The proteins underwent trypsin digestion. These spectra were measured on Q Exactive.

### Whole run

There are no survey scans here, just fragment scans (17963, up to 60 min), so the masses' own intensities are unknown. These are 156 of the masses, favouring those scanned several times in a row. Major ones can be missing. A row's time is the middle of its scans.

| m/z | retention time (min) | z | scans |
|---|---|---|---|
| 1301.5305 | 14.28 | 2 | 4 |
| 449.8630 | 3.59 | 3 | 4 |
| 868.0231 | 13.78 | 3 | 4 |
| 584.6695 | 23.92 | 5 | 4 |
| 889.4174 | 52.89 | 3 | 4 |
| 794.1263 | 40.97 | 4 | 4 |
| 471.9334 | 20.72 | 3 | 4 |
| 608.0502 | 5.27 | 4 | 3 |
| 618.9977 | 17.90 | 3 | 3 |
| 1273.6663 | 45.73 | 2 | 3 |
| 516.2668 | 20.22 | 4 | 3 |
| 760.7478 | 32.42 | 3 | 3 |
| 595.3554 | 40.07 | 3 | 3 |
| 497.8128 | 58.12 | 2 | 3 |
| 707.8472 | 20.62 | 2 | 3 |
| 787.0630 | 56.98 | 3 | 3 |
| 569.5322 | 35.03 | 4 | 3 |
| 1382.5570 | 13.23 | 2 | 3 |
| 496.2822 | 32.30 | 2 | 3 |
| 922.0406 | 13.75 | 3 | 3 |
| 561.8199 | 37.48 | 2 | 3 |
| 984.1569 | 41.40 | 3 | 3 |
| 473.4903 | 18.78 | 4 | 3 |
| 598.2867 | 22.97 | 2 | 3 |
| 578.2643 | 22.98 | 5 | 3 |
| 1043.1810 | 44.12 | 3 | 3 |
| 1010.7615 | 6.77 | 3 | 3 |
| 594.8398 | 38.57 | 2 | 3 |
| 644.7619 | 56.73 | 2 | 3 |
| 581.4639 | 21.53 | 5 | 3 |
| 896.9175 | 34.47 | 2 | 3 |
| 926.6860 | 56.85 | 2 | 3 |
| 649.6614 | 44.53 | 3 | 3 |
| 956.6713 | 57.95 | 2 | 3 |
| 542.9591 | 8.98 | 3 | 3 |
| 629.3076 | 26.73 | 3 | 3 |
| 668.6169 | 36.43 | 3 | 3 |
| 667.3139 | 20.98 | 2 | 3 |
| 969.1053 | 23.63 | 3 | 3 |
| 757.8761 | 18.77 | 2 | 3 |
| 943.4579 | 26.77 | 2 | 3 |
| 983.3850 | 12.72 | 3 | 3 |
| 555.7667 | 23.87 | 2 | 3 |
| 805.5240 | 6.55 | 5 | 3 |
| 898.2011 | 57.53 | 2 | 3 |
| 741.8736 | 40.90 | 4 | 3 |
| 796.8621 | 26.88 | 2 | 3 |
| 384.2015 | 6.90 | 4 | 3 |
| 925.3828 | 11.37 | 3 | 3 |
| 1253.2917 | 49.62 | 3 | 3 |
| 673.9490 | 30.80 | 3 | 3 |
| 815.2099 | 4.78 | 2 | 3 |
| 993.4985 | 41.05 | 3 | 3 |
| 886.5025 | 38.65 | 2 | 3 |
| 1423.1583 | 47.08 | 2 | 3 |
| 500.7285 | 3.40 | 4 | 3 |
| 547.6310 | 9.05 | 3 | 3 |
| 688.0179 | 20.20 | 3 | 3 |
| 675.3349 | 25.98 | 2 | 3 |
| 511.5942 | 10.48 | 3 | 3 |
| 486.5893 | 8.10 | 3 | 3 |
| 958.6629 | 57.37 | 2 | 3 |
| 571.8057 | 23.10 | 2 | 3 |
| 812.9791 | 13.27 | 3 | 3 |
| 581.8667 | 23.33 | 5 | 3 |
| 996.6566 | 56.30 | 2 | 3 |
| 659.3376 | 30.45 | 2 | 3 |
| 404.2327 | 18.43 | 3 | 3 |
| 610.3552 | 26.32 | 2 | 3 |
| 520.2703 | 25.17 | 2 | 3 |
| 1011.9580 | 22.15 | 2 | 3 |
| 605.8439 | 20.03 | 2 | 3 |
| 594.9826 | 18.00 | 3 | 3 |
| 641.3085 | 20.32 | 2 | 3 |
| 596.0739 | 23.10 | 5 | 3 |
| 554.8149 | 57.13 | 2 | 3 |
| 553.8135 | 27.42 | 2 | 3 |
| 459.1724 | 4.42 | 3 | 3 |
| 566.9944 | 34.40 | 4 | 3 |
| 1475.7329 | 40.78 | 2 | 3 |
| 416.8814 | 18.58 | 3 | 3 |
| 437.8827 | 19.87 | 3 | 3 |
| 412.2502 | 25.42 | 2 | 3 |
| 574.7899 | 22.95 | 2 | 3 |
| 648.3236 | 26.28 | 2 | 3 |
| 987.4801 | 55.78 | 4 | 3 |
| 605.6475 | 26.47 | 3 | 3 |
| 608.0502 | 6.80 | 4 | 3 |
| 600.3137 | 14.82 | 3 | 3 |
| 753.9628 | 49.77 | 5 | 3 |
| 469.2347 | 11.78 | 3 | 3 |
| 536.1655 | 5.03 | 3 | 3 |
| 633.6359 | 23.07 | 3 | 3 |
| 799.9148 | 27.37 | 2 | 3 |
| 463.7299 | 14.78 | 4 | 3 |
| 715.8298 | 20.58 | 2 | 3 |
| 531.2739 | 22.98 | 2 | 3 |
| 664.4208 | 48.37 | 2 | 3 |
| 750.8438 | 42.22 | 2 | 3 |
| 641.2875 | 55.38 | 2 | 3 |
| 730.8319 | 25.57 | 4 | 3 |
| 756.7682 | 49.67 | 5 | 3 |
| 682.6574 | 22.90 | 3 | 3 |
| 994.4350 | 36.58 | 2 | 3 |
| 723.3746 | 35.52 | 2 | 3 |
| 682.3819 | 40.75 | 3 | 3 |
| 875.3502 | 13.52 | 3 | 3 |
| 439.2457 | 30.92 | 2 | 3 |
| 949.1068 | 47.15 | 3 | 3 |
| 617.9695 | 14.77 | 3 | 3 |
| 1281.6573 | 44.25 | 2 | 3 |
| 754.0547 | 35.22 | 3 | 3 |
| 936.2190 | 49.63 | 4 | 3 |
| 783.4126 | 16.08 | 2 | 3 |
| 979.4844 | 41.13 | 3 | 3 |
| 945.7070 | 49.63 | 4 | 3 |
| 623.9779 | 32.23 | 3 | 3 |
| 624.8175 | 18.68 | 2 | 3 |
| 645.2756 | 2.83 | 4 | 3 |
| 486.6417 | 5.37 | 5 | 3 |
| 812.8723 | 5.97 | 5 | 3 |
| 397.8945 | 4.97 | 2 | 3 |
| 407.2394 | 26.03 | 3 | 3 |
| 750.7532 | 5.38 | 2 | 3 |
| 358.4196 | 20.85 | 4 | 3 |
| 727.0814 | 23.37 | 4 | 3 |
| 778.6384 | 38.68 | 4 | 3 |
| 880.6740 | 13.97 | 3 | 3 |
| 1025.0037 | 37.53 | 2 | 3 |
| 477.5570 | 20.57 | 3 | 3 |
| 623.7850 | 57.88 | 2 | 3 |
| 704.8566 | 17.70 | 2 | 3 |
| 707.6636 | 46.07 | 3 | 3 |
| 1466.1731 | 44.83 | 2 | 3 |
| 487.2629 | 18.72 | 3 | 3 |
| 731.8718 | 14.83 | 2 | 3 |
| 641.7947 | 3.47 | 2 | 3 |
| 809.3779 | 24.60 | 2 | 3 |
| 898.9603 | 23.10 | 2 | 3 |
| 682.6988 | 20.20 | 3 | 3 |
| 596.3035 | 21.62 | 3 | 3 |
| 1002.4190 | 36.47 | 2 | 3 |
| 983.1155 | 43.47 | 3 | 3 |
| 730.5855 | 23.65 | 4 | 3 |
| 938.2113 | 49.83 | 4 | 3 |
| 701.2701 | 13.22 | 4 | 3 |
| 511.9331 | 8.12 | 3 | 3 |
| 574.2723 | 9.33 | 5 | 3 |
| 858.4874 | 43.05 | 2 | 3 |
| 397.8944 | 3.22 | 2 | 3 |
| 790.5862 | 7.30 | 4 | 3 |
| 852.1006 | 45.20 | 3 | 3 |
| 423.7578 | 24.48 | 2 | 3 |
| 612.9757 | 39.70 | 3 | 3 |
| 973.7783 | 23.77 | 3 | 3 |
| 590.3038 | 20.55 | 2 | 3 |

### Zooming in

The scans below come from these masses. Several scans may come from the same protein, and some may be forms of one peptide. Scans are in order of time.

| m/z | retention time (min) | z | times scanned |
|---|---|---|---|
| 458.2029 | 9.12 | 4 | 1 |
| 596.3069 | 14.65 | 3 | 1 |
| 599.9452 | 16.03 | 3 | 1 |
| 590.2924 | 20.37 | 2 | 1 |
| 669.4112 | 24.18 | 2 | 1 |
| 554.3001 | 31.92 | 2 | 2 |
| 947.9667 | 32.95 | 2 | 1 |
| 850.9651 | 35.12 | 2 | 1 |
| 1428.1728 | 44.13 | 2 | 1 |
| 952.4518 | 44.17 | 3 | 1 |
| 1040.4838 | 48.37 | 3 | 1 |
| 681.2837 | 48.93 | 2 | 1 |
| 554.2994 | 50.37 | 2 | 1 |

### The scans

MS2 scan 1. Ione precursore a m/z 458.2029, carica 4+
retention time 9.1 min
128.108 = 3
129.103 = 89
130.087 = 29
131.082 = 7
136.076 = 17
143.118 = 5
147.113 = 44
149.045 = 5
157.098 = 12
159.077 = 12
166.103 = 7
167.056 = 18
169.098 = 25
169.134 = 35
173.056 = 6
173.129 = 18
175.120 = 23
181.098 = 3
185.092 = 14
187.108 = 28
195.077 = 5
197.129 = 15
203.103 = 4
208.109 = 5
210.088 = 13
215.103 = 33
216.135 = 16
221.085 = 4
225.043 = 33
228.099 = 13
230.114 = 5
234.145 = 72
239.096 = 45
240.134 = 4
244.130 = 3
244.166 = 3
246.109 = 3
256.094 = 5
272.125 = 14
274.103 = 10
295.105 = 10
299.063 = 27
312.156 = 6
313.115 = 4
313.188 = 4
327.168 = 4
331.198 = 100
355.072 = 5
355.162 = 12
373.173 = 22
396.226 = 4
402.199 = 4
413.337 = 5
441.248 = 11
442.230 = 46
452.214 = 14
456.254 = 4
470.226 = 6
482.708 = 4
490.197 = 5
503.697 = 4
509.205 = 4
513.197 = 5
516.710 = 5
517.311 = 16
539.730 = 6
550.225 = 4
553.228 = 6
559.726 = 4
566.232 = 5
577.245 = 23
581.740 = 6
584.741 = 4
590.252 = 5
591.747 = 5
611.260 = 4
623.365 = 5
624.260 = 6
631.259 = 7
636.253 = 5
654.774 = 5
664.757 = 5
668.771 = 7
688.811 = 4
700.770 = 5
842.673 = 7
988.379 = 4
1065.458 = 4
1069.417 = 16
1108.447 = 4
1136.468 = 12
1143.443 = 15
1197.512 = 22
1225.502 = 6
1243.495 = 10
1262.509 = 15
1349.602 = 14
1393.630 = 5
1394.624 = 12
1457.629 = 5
Marked peaks: y1 at 147.11 | y2 at 234.15 | y3 at 331.20 | y3 2+ at 166.10 | y11 2+ at 631.26 | y13 at 1457.63 | b2 at 215.10 | b3 at 272.13 | b4 at 373.17 | b5 at 470.23 | y1-H2O at 129.10 | y1-NH3 at 130.09 | y2-H2O at 216.14 | y3-H2O at 313.19 | y3-H2O 2+ at 157.10 | y4-H2O at 441.25 | y4-NH3 at 442.23 | y10-NH3 at 1143.44 | y11-CH4SO at 1197.51 | y11-H2O at 1243.50 | y13-CH4SO at 1393.63 | b4-H2O at 355.16 | b5-H2O at 452.21 | a2 at 187.11 | a3 at 244.13 | internal DGT-H2O at 256.09 | internal DGT at 274.10 | internal TQP at 327.17
Possible identities:
1) VDGTPVTQGM(+15.99)ETTQPSK with a calcium ion in place of two protons (+37.947 Da) (unlocalised) 90%

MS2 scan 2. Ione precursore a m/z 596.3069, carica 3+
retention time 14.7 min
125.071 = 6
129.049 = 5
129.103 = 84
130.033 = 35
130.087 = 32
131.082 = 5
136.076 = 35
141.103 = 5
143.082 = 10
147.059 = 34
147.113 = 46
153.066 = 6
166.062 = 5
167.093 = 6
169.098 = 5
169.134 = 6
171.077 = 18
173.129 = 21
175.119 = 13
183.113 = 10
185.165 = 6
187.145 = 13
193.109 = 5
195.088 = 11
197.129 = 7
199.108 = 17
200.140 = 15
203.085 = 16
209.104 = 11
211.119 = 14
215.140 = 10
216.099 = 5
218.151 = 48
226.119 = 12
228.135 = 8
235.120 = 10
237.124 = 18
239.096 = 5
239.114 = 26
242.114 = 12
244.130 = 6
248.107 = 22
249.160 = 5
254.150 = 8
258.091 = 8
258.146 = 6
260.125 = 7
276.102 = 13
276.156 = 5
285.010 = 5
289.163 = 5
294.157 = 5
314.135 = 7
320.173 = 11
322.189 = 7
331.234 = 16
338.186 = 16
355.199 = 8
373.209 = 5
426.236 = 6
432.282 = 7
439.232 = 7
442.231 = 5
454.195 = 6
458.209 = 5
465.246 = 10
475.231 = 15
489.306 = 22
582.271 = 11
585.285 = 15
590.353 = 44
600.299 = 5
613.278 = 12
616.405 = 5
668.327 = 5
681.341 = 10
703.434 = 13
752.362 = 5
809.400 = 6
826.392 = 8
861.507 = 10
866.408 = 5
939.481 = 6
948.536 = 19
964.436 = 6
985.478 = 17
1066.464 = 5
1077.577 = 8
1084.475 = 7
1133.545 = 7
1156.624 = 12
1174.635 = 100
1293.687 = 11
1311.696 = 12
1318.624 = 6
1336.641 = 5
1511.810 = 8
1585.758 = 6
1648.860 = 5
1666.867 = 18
Marked peaks: y1 at 147.11 | y2 at 218.15 | y3 at 331.23 | y4 at 432.28 | y5 at 489.31 | y6 at 590.35 | y7 at 703.43 | y9 at 861.51 | y10 at 948.54 | y11 at 1077.58 | y12 at 1174.64 | y13 at 1311.70 | y15 at 1511.81 | b2 at 276.10 | b5 at 613.28 | b10 at 1084.48 | y1-H2O at 129.10 | y1-NH3 at 130.09 | y2-H2O at 200.14 | y12-H2O at 1156.62 | y13-H2O at 1293.69 | b2-H2O at 258.09 | b4-H2O at 458.21 | b10-H2O at 1066.46 | a1 at 147.06 | a2 at 248.11 | a5 at 585.29 | internal TGT-H2O at 242.11 | internal TGT at 260.13 | internal PES at 314.14 | internal VTH-H2O at 320.17 | internal VTH at 338.19 | internal GTLT at 373.21 | internal TVTH at 439.23
Possible identities:
1) C(+71.04)TVTHPESGTLTGTIAK 75%

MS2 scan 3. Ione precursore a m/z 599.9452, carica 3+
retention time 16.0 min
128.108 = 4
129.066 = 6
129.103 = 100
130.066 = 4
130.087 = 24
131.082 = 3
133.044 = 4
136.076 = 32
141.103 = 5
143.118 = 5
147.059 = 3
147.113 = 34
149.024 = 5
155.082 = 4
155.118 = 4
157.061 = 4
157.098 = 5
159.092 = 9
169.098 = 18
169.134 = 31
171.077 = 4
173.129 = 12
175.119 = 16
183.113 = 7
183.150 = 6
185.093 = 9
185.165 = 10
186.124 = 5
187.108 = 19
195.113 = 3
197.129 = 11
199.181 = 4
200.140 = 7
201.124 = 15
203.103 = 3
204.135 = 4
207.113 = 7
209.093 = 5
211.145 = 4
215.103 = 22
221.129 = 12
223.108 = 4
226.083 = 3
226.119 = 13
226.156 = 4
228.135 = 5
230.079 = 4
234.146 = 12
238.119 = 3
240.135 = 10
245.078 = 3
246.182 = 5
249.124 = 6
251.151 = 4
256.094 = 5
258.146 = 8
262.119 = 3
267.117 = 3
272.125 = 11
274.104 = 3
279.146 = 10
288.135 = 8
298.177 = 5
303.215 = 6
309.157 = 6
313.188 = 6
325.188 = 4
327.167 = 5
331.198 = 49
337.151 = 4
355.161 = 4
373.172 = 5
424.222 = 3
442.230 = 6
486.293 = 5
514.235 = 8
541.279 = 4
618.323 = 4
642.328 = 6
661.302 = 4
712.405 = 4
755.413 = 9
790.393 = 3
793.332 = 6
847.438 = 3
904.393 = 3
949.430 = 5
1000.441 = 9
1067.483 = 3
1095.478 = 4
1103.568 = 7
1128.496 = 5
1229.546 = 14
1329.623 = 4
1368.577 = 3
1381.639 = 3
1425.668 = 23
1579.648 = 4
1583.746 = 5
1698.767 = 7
Against scan 1, this peptide measures about 31.97 Da lighter. Shared peaks include scan 1's b2, b3, b4, y1, y2 and y3. Moved by the same mass: scan 1's y13 to 1425.67.
Marked peaks: y1 at 147.11 | y2 at 234.15 | y3 at 331.20 | y9 at 1000.44 | y10 at 1128.50 | y11 at 1229.55 | y13 at 1425.67 | y15 at 1583.75 | y16 at 1698.77 | b2 at 215.10 | b3 at 272.13 | b4 at 373.17 | y1-H2O at 129.10 | y1-NH3 at 130.09 | y3-H2O at 313.19 | y3-H2O 2+ at 157.10 | y4-NH3 at 442.23 | y4-H2O 2+ at 221.13 | b4-H2O at 355.16 | a2 at 187.11 | internal DGT-H2O at 256.09 | internal DGT at 274.10 | internal TPV at 298.18 | internal TQP-H2O at 309.16 | internal TQP at 327.17
Possible identities:
1) VDGTPVTQGMETTQPSK with a sodium ion in place of a proton (+21.982 Da) (unlocalised) 90%

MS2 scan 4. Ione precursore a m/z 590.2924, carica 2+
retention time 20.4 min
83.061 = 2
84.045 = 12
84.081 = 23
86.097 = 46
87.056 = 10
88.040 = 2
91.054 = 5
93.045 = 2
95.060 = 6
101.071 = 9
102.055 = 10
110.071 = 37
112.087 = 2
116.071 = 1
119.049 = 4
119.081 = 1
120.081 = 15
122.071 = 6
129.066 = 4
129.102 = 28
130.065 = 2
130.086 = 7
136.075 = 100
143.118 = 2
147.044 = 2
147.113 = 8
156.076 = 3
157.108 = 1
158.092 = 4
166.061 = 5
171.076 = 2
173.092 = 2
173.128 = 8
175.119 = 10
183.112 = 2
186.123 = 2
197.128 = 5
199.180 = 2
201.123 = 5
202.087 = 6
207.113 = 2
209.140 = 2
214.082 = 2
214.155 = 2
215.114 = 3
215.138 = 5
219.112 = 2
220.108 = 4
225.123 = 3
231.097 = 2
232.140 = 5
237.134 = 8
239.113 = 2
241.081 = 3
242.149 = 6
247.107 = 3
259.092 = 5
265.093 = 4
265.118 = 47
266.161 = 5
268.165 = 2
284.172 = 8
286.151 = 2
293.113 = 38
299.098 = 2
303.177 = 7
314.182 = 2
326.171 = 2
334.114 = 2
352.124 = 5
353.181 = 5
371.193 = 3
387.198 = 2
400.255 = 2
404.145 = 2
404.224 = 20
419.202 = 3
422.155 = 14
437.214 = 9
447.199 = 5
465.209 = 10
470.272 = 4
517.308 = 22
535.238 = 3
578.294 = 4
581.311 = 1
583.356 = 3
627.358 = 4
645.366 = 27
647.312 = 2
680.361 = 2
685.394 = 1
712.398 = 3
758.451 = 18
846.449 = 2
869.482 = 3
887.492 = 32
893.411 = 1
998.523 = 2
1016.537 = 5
Marked peaks: none made
Possible identities: no confident match
Some peaks fit a peptide that may have been co-isolated: YEELQITAGR [z=2] - y1 at 175.12 | y2 at 232.14 | b2 at 293.11 | y3 at 303.18 | y4 at 404.22 | b3 at 422.16 | y5 at 517.31 | b4 at 535.24 | y6 at 645.37 | y7 at 758.45 | y8 at 887.49 | y9 at 1016.54

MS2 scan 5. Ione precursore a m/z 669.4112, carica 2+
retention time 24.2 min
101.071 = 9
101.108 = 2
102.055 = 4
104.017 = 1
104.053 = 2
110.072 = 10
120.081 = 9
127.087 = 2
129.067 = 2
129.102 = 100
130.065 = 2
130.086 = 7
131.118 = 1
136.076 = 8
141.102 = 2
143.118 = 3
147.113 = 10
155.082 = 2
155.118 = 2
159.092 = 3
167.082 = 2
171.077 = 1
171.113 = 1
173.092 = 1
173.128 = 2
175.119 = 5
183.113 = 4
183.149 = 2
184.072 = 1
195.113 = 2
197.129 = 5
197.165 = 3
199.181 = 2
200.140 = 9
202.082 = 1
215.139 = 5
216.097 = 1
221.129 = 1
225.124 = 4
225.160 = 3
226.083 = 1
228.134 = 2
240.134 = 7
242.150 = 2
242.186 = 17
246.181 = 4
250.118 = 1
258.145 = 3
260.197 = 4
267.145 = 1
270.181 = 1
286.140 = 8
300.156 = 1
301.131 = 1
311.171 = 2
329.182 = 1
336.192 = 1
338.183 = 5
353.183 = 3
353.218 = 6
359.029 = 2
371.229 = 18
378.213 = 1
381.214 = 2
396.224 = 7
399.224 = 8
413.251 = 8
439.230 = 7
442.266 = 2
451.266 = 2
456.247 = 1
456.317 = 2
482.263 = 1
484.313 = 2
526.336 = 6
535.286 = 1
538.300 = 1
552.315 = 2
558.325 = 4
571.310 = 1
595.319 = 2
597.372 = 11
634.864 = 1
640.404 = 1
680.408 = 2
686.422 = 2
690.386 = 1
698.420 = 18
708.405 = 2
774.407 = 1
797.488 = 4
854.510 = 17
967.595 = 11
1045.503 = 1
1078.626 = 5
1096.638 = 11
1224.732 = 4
Marked peaks: y1 at 147.11 | y2 at 260.20 | y7 at 854.51 | y8 at 967.60 | b2 at 258.15 | b3 at 371.23 | b4 at 484.31 | b9 at 1078.63 | y1-H2O at 129.10 | y1-NH3 at 130.09 | y2-H2O at 242.19 | b2-H2O at 240.13 | b3-H2O at 353.22 | a1 at 101.11 | a4 at 456.32 | immonium E at 102.06 | immonium H at 110.07
Possible identities:
1) KELLDTLKHLK 65%

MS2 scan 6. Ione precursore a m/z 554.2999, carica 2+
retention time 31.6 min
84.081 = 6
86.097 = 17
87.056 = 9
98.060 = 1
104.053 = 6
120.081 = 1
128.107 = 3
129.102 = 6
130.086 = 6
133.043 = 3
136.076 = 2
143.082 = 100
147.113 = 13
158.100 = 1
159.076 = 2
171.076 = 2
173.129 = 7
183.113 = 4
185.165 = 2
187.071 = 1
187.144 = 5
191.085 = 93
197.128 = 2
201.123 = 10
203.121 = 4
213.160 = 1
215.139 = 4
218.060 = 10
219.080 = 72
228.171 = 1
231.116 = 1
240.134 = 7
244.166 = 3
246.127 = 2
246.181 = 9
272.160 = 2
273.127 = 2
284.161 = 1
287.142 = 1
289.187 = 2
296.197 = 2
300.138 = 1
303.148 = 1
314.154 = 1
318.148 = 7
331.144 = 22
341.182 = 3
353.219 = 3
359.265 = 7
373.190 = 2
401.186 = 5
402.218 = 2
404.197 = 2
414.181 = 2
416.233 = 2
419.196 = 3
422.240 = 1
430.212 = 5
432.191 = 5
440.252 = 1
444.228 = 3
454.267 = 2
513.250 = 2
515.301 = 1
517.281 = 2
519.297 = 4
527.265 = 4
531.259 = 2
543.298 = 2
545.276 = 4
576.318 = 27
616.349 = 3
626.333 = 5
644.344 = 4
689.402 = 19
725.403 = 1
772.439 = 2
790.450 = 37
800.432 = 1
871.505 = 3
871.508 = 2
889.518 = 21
Marked peaks: y1 at 147.11 | y2 at 246.18 | y3 at 359.27 | y4 at 519.30 | b2 at 219.08 | y1-H2O at 129.10 | y1-NH3 at 130.09 | y2-H2O at 228.17 | a2 at 191.09 | internal C(+57.02)LV at 373.19 | immonium K-NH3 at 84.08 | immonium L/I at 86.10 | immonium N at 87.06 | immonium M at 104.05 | immonium C(cam) at 133.04
Possible identities:
1) M(+15.99)AKKNC(+57.02)LVK 50%

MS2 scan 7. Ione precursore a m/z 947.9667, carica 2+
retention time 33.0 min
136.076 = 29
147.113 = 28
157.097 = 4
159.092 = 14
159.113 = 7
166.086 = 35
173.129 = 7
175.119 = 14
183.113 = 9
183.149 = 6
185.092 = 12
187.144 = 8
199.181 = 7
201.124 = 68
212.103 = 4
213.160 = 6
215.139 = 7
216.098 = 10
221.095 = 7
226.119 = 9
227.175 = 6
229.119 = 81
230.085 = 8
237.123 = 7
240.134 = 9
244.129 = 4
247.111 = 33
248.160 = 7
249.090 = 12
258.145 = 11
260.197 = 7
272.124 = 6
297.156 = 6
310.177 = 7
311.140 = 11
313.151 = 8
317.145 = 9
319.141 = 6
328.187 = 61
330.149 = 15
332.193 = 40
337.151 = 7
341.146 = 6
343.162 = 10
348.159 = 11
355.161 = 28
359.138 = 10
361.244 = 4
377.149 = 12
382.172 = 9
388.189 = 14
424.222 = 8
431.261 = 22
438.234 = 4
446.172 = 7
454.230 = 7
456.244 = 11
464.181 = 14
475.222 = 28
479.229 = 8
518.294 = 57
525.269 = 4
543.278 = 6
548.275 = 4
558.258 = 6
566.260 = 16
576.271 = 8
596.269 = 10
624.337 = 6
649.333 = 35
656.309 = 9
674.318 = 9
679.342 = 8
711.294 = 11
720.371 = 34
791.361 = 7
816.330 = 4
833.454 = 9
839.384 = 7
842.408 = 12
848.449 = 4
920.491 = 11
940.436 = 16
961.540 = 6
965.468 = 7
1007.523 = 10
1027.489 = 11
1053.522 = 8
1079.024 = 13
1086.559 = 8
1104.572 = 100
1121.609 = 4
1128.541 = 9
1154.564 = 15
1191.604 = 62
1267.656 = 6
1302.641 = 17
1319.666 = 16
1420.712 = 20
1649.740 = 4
Marked peaks: y1 at 147.11 | y3 at 332.19 | y4 at 431.26 | y5 at 518.29 | y6 at 649.33 | y7 at 720.37 | y8 at 833.45 | y9 at 920.49 | y10 at 1007.52 | y11 at 1104.57 | y12 at 1191.60 | y13 at 1319.67 | y14 at 1420.71 | b2 at 229.12 | b3 at 328.19 | b4 at 475.22 | b5 at 576.27 | b7 at 791.36 | y2-NH3 at 258.15 | y11-H2O at 1086.56 | y13-NH3 at 1302.64 | b3-H2O at 310.18 | b5-H2O at 558.26 | a2 at 201.12 | a5 at 548.28 | internal VG at 157.10 | internal SP at 185.09 | internal IV at 213.16 | internal QS at 216.10 | internal M(+15.99)T-CO at 221.10 | internal SVG-H2O at 226.12 | internal SVG at 244.13 | internal VM(+15.99) at 247.11 | internal M(+15.99)T at 249.09 | internal SPS at 272.12 | internal QSP at 313.15 | internal TQS at 317.15 | internal VM(+15.99)T-H2O at 330.15 | internal VM(+15.99)T at 348.16 | internal M(+15.99)TQ-H2O at 359.14 | internal M(+15.99)TQ at 377.15 | internal PSSLA at 456.24 | internal M(+15.99)TQS at 464.18
Possible identities:
1) DIVM(+15.99)TQSPSSLAMSVGQK 99%

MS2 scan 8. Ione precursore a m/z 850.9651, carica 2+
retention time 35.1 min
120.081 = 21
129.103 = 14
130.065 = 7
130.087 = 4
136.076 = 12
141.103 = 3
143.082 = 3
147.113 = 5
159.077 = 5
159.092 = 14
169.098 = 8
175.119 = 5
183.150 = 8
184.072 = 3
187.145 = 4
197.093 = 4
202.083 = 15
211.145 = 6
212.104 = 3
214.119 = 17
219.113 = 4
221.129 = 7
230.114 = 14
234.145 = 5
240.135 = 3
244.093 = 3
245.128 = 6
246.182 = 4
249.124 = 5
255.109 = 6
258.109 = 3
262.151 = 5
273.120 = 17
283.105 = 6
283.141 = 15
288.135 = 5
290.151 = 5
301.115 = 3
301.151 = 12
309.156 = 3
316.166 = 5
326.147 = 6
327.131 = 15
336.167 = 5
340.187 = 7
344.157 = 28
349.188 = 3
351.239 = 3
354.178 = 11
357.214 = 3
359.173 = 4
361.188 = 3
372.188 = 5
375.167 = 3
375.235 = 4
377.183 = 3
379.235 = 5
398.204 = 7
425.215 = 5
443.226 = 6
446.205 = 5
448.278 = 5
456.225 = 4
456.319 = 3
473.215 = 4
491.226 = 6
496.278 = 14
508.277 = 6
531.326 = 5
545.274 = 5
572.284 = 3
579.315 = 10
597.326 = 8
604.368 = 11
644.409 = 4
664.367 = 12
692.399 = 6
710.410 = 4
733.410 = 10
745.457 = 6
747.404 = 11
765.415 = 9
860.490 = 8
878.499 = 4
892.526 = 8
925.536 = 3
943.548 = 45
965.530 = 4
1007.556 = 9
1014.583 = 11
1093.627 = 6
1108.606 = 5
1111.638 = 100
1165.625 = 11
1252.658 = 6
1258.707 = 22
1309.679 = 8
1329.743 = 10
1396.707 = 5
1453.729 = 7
Marked peaks: y1 at 175.12 | b2 at 214.12 | b3 at 301.15 | b4 at 372.19 | b5 at 443.23 | b2-NH3 at 197.09 | b3-H2O at 283.14 | b4-H2O at 354.18 | b5-H2O at 425.22 | immonium W at 159.09
Possible identities:
1) NVSAALVIQKC(+57.02)WRR 55%

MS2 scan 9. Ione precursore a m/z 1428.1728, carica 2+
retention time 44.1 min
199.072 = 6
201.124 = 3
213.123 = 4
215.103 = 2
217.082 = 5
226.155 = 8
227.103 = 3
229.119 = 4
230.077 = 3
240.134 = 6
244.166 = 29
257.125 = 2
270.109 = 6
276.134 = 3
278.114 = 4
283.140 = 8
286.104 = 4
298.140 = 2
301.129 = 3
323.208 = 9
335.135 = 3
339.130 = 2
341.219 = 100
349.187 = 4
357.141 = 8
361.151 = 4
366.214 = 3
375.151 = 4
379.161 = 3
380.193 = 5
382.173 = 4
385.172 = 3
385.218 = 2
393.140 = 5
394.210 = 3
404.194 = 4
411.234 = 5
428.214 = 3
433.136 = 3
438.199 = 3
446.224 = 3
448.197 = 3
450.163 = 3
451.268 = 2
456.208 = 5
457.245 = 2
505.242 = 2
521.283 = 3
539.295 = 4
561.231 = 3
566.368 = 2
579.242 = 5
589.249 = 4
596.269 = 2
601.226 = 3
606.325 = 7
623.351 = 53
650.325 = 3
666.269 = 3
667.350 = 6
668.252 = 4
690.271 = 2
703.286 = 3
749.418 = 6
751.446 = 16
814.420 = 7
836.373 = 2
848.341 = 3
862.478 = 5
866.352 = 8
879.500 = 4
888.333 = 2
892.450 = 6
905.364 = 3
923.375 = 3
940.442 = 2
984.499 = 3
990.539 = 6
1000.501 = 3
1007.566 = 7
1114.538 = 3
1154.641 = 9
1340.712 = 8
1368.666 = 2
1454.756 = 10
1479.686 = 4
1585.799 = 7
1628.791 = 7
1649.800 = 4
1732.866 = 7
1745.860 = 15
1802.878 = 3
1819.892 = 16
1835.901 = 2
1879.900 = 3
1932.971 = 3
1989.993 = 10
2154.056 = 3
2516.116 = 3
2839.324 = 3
Marked peaks: y2 at 244.17 | y3 at 341.22 | y6 at 623.35 | y7 at 751.45 | y8 at 879.50 | y9 at 1007.57 | y10 at 1154.64 | y11 at 1340.71 | y12 at 1454.76 | y13 at 1585.80 | y14 at 1732.87 | y15 at 1819.89 | y16 at 1932.97 | y17 at 1989.99 | b4 at 375.15 | b6 at 589.25 | b7 at 703.29 | b8 at 866.35 | b9 at 923.38 | y2-H2O at 226.16 | y3-H2O at 323.21 | y4-H2O at 451.27 | y6-NH3 at 606.33 | y8-NH3 at 862.48 | y9-NH3 at 990.54 | y15-NH3 at 1802.88 | b3-H2O at 270.11 | b4-H2O at 357.14 | b5-H2O at 456.21 | b8-H2O at 848.34 | b9-H2O at 905.36 | internal SE-H2O at 199.07 | internal IS at 201.12 | internal VD at 215.10 | internal SE at 217.08 | internal DN at 230.08 | internal QQ at 257.13 | internal FQ at 276.13 | internal NY at 278.11 | internal PGQ at 283.14 | internal NW at 301.13 | internal NYG at 335.14 | internal PGQP at 380.19 | internal QQK at 385.22 | internal DNY at 393.14 | internal FQQ at 404.19 | internal QKPG at 411.23 | internal NWF at 448.20 | internal DNYG at 450.16 | internal FMNW at 579.24
Possible identities:
1) ASESVDNYGISFMNWFQQKPGQPPK 99%

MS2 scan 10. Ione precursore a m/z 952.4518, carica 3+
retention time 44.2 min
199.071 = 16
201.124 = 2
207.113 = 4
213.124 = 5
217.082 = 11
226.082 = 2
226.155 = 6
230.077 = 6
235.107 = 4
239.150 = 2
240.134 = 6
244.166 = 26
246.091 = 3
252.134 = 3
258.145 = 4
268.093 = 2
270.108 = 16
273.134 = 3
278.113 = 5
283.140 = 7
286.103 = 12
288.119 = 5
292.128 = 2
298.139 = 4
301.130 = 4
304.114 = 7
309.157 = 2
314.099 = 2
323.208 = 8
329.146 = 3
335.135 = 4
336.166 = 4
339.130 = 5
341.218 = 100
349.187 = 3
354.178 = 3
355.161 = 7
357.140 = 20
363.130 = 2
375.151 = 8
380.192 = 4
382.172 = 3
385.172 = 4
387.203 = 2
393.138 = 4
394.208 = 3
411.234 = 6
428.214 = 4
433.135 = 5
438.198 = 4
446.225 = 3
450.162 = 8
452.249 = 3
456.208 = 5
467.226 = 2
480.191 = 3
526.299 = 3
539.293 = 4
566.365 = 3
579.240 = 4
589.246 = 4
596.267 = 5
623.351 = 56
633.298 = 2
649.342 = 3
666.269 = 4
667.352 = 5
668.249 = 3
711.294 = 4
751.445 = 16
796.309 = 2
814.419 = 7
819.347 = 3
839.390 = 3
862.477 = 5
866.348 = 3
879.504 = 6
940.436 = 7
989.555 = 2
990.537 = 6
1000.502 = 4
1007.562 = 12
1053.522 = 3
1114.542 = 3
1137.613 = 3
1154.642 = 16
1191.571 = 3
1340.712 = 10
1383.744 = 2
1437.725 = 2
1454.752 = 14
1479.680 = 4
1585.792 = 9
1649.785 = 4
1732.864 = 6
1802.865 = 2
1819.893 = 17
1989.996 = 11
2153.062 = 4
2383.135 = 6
Same neutral mass as scan 9, at another charge and at about the same time. Recurring here: scan 9's y8, y9, y11, y12, y13, y14, y15 and y17.
Marked peaks: y2 at 244.17 | y3 at 341.22 | y5 at 526.30 | y6 at 623.35 | y7 at 751.45 | y8 at 879.50 | y9 at 1007.56 | y11 at 1340.71 | y12 at 1454.75 | y13 at 1585.79 | y14 at 1732.86 | y15 at 1819.89 | y17 at 1990.00 | y18 at 2153.06 | y20 2+ at 1191.57 | b3 at 288.12 | b4 at 375.15 | b6 at 589.25 | b8 at 866.35 | y2-H2O at 226.16 | y3-H2O at 323.21 | y4-NH3 at 452.25 | y8-NH3 at 862.48 | y9-NH3 at 990.54 | y10-NH3 at 1137.61 | y12-NH3 at 1437.73 | y15-NH3 at 1802.87 | b3-H2O at 270.11 | b4-H2O at 357.14 | b5-H2O at 456.21 | internal SE-H2O at 199.07 | internal IS at 201.12 | internal SF-CO at 207.11 | internal SE at 217.08 | internal DN at 230.08 | internal SF at 235.11 | internal GIS-H2O at 240.13 | internal MN at 246.09 | internal GIS at 258.15 | internal NW-CO at 273.13 | internal NY at 278.11 | internal PGQ at 283.14 | internal SES-H2O at 286.10 | internal NW at 301.13 | internal SES at 304.11 | internal VDN at 329.15 | internal NYG at 335.14 | internal PGQP at 380.19 | internal DNY at 393.14 | internal QKPG at 411.23 | internal DNYG at 450.16 | internal SFMN at 480.19 | internal FMNW at 579.24
Possible identities:
1) ASESVDNYGISFMNWFQQKPGQPPK 99%

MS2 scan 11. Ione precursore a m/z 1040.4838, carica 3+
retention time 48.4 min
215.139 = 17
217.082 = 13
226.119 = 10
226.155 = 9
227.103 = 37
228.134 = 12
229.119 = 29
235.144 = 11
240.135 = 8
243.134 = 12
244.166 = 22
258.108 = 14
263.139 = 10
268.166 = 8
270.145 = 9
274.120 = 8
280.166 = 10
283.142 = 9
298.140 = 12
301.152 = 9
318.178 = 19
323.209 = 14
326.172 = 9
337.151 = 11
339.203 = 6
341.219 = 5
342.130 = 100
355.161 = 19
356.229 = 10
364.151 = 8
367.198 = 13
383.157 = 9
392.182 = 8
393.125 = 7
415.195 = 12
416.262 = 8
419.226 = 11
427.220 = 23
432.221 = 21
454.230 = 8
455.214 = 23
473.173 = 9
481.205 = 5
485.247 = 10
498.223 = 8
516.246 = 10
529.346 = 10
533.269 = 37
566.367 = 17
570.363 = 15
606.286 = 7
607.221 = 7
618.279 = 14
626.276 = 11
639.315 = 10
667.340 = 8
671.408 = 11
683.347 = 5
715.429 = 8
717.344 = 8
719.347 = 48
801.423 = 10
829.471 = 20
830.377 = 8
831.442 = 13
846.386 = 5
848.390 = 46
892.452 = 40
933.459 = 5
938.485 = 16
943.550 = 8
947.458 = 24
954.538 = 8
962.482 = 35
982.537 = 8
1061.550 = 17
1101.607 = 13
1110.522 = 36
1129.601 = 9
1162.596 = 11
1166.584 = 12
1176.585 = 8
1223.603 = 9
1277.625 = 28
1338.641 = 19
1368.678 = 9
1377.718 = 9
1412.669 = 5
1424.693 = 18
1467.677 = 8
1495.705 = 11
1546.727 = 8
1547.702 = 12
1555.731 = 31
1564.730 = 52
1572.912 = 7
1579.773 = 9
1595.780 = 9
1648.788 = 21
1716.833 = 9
Marked peaks: y3 at 318.18 | y4 at 432.22 | y5 at 533.27 | y6 at 719.35 | y7 at 848.39 | y8 at 947.46 | y9 at 1110.52 | y10 at 1223.60 | y11 at 1338.64 | y12 at 1467.68 | y13 at 1564.73 | b3 at 356.23 | b5 at 570.36 | b6 at 671.41 | b7 at 831.44 | b8 at 962.48 | b9 at 1061.55 | b10 at 1162.60 | b11 at 1277.63 | b11 2+ at 639.32 | b12 at 1424.69 | b13 at 1555.73 | y3-NH3 at 301.15 | y4-NH3 at 415.20 | y5-NH3 at 516.25 | y7-H2O at 830.38 | y13-H2O at 1546.73 | y13-NH3 at 1547.70 | b2-NH3 at 240.14 | b3-NH3 at 339.20 | internal PED at 342.13 | internal TDF at 364.15 | internal DIY at 392.18 | internal TC(+57.02)M at 393.13 | internal PEDI at 455.21 | internal MPED at 473.17 | internal PEDIY at 618.28 | internal PEDIYV at 717.34
Possible identities:
1) KQVTLTC(+57.02)MVTDFMPEDIYVEWTNNGK 99%

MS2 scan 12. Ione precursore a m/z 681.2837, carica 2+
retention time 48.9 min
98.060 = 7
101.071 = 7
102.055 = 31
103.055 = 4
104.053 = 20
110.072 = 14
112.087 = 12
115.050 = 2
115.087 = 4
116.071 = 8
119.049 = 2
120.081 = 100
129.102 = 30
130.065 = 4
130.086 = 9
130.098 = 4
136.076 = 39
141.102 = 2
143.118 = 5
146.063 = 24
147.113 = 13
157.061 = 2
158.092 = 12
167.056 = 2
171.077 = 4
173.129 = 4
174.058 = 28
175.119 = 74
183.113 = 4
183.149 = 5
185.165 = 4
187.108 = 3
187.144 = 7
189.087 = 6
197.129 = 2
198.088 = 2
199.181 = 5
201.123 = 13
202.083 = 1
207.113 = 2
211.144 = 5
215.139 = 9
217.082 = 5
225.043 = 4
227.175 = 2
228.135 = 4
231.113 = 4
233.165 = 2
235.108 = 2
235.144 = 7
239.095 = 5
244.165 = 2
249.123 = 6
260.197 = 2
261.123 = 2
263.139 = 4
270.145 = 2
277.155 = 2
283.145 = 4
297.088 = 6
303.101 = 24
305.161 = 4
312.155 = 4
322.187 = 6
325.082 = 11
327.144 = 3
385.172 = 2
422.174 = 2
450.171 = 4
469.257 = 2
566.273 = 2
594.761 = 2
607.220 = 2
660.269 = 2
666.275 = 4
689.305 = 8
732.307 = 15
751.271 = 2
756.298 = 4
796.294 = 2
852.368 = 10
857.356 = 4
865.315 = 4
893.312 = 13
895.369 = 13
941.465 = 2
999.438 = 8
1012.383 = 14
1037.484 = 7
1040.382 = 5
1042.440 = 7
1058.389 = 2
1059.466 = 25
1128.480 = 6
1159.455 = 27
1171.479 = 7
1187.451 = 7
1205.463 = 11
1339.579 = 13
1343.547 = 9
Marked peaks: none made
Possible identities: not identified

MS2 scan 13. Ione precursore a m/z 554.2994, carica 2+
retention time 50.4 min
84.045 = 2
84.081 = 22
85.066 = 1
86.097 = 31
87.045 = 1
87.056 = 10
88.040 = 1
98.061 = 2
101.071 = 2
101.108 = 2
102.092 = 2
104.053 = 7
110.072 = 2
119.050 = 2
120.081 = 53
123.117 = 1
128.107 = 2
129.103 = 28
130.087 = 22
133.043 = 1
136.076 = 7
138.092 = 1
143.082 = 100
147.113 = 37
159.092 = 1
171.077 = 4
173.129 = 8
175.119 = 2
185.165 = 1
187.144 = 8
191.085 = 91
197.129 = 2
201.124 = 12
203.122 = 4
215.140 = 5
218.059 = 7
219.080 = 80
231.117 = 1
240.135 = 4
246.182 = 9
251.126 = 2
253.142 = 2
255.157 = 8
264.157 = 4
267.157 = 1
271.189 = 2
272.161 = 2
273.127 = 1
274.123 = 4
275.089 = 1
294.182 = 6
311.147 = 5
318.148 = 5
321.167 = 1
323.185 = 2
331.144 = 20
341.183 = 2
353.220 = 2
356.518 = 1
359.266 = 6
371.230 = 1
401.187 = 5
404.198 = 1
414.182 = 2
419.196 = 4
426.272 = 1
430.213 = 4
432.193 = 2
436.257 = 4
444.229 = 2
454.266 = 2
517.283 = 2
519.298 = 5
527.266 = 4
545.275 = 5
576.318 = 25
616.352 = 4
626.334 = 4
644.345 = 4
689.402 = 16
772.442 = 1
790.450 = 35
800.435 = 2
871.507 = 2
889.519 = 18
Marked peaks: y1 at 147.11 | y2 at 246.18 | y3 at 359.27 | y4 at 519.30 | b2 at 219.08 | y1-H2O at 129.10 | y1-NH3 at 130.09 | a2 at 191.09 | immonium K-NH3 at 84.08 | immonium L/I at 86.10 | immonium N at 87.06 | immonium K at 101.11 | immonium M at 104.05 | immonium C(cam) at 133.04
Possible identities:
1) M(+15.99)AKKNC(+57.02)LVK 40%

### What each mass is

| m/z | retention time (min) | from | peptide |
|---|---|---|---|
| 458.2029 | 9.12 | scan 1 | VDGTPVTQGM(+15.99)ETTQPSK with a calcium ion in place of two protons (+37.947 Da); the site is not settled |
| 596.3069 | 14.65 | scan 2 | C(+71.04)TVTHPESGTLTGTIAK (uncertain) |
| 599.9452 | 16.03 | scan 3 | VDGTPVTQGMETTQPSK with a sodium ion in place of a proton (+21.982 Da) (unlocalised) |
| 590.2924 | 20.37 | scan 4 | unknown |
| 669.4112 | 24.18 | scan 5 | KELLDTLKHLK (uncertain) |
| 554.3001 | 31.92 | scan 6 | M(+15.99)AKKNC(+57.02)LVK (only a guess) |
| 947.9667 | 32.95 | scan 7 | DIVM(+15.99)TQSPSSLAMSVGQK |
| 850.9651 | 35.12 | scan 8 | NVSAALVIQKC(+57.02)WRR (uncertain) |
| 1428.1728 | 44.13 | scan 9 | ASESVDNYGISFMNWFQQKPGQPPK |
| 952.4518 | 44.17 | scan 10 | ASESVDNYGISFMNWFQQKPGQPPK |
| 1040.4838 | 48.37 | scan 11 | KQVTLTC(+57.02)MVTDFMPEDIYVEWTNNGK |
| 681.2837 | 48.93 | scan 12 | unknown |
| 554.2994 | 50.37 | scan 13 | M(+15.99)AKKNC(+57.02)LVK (only a guess) |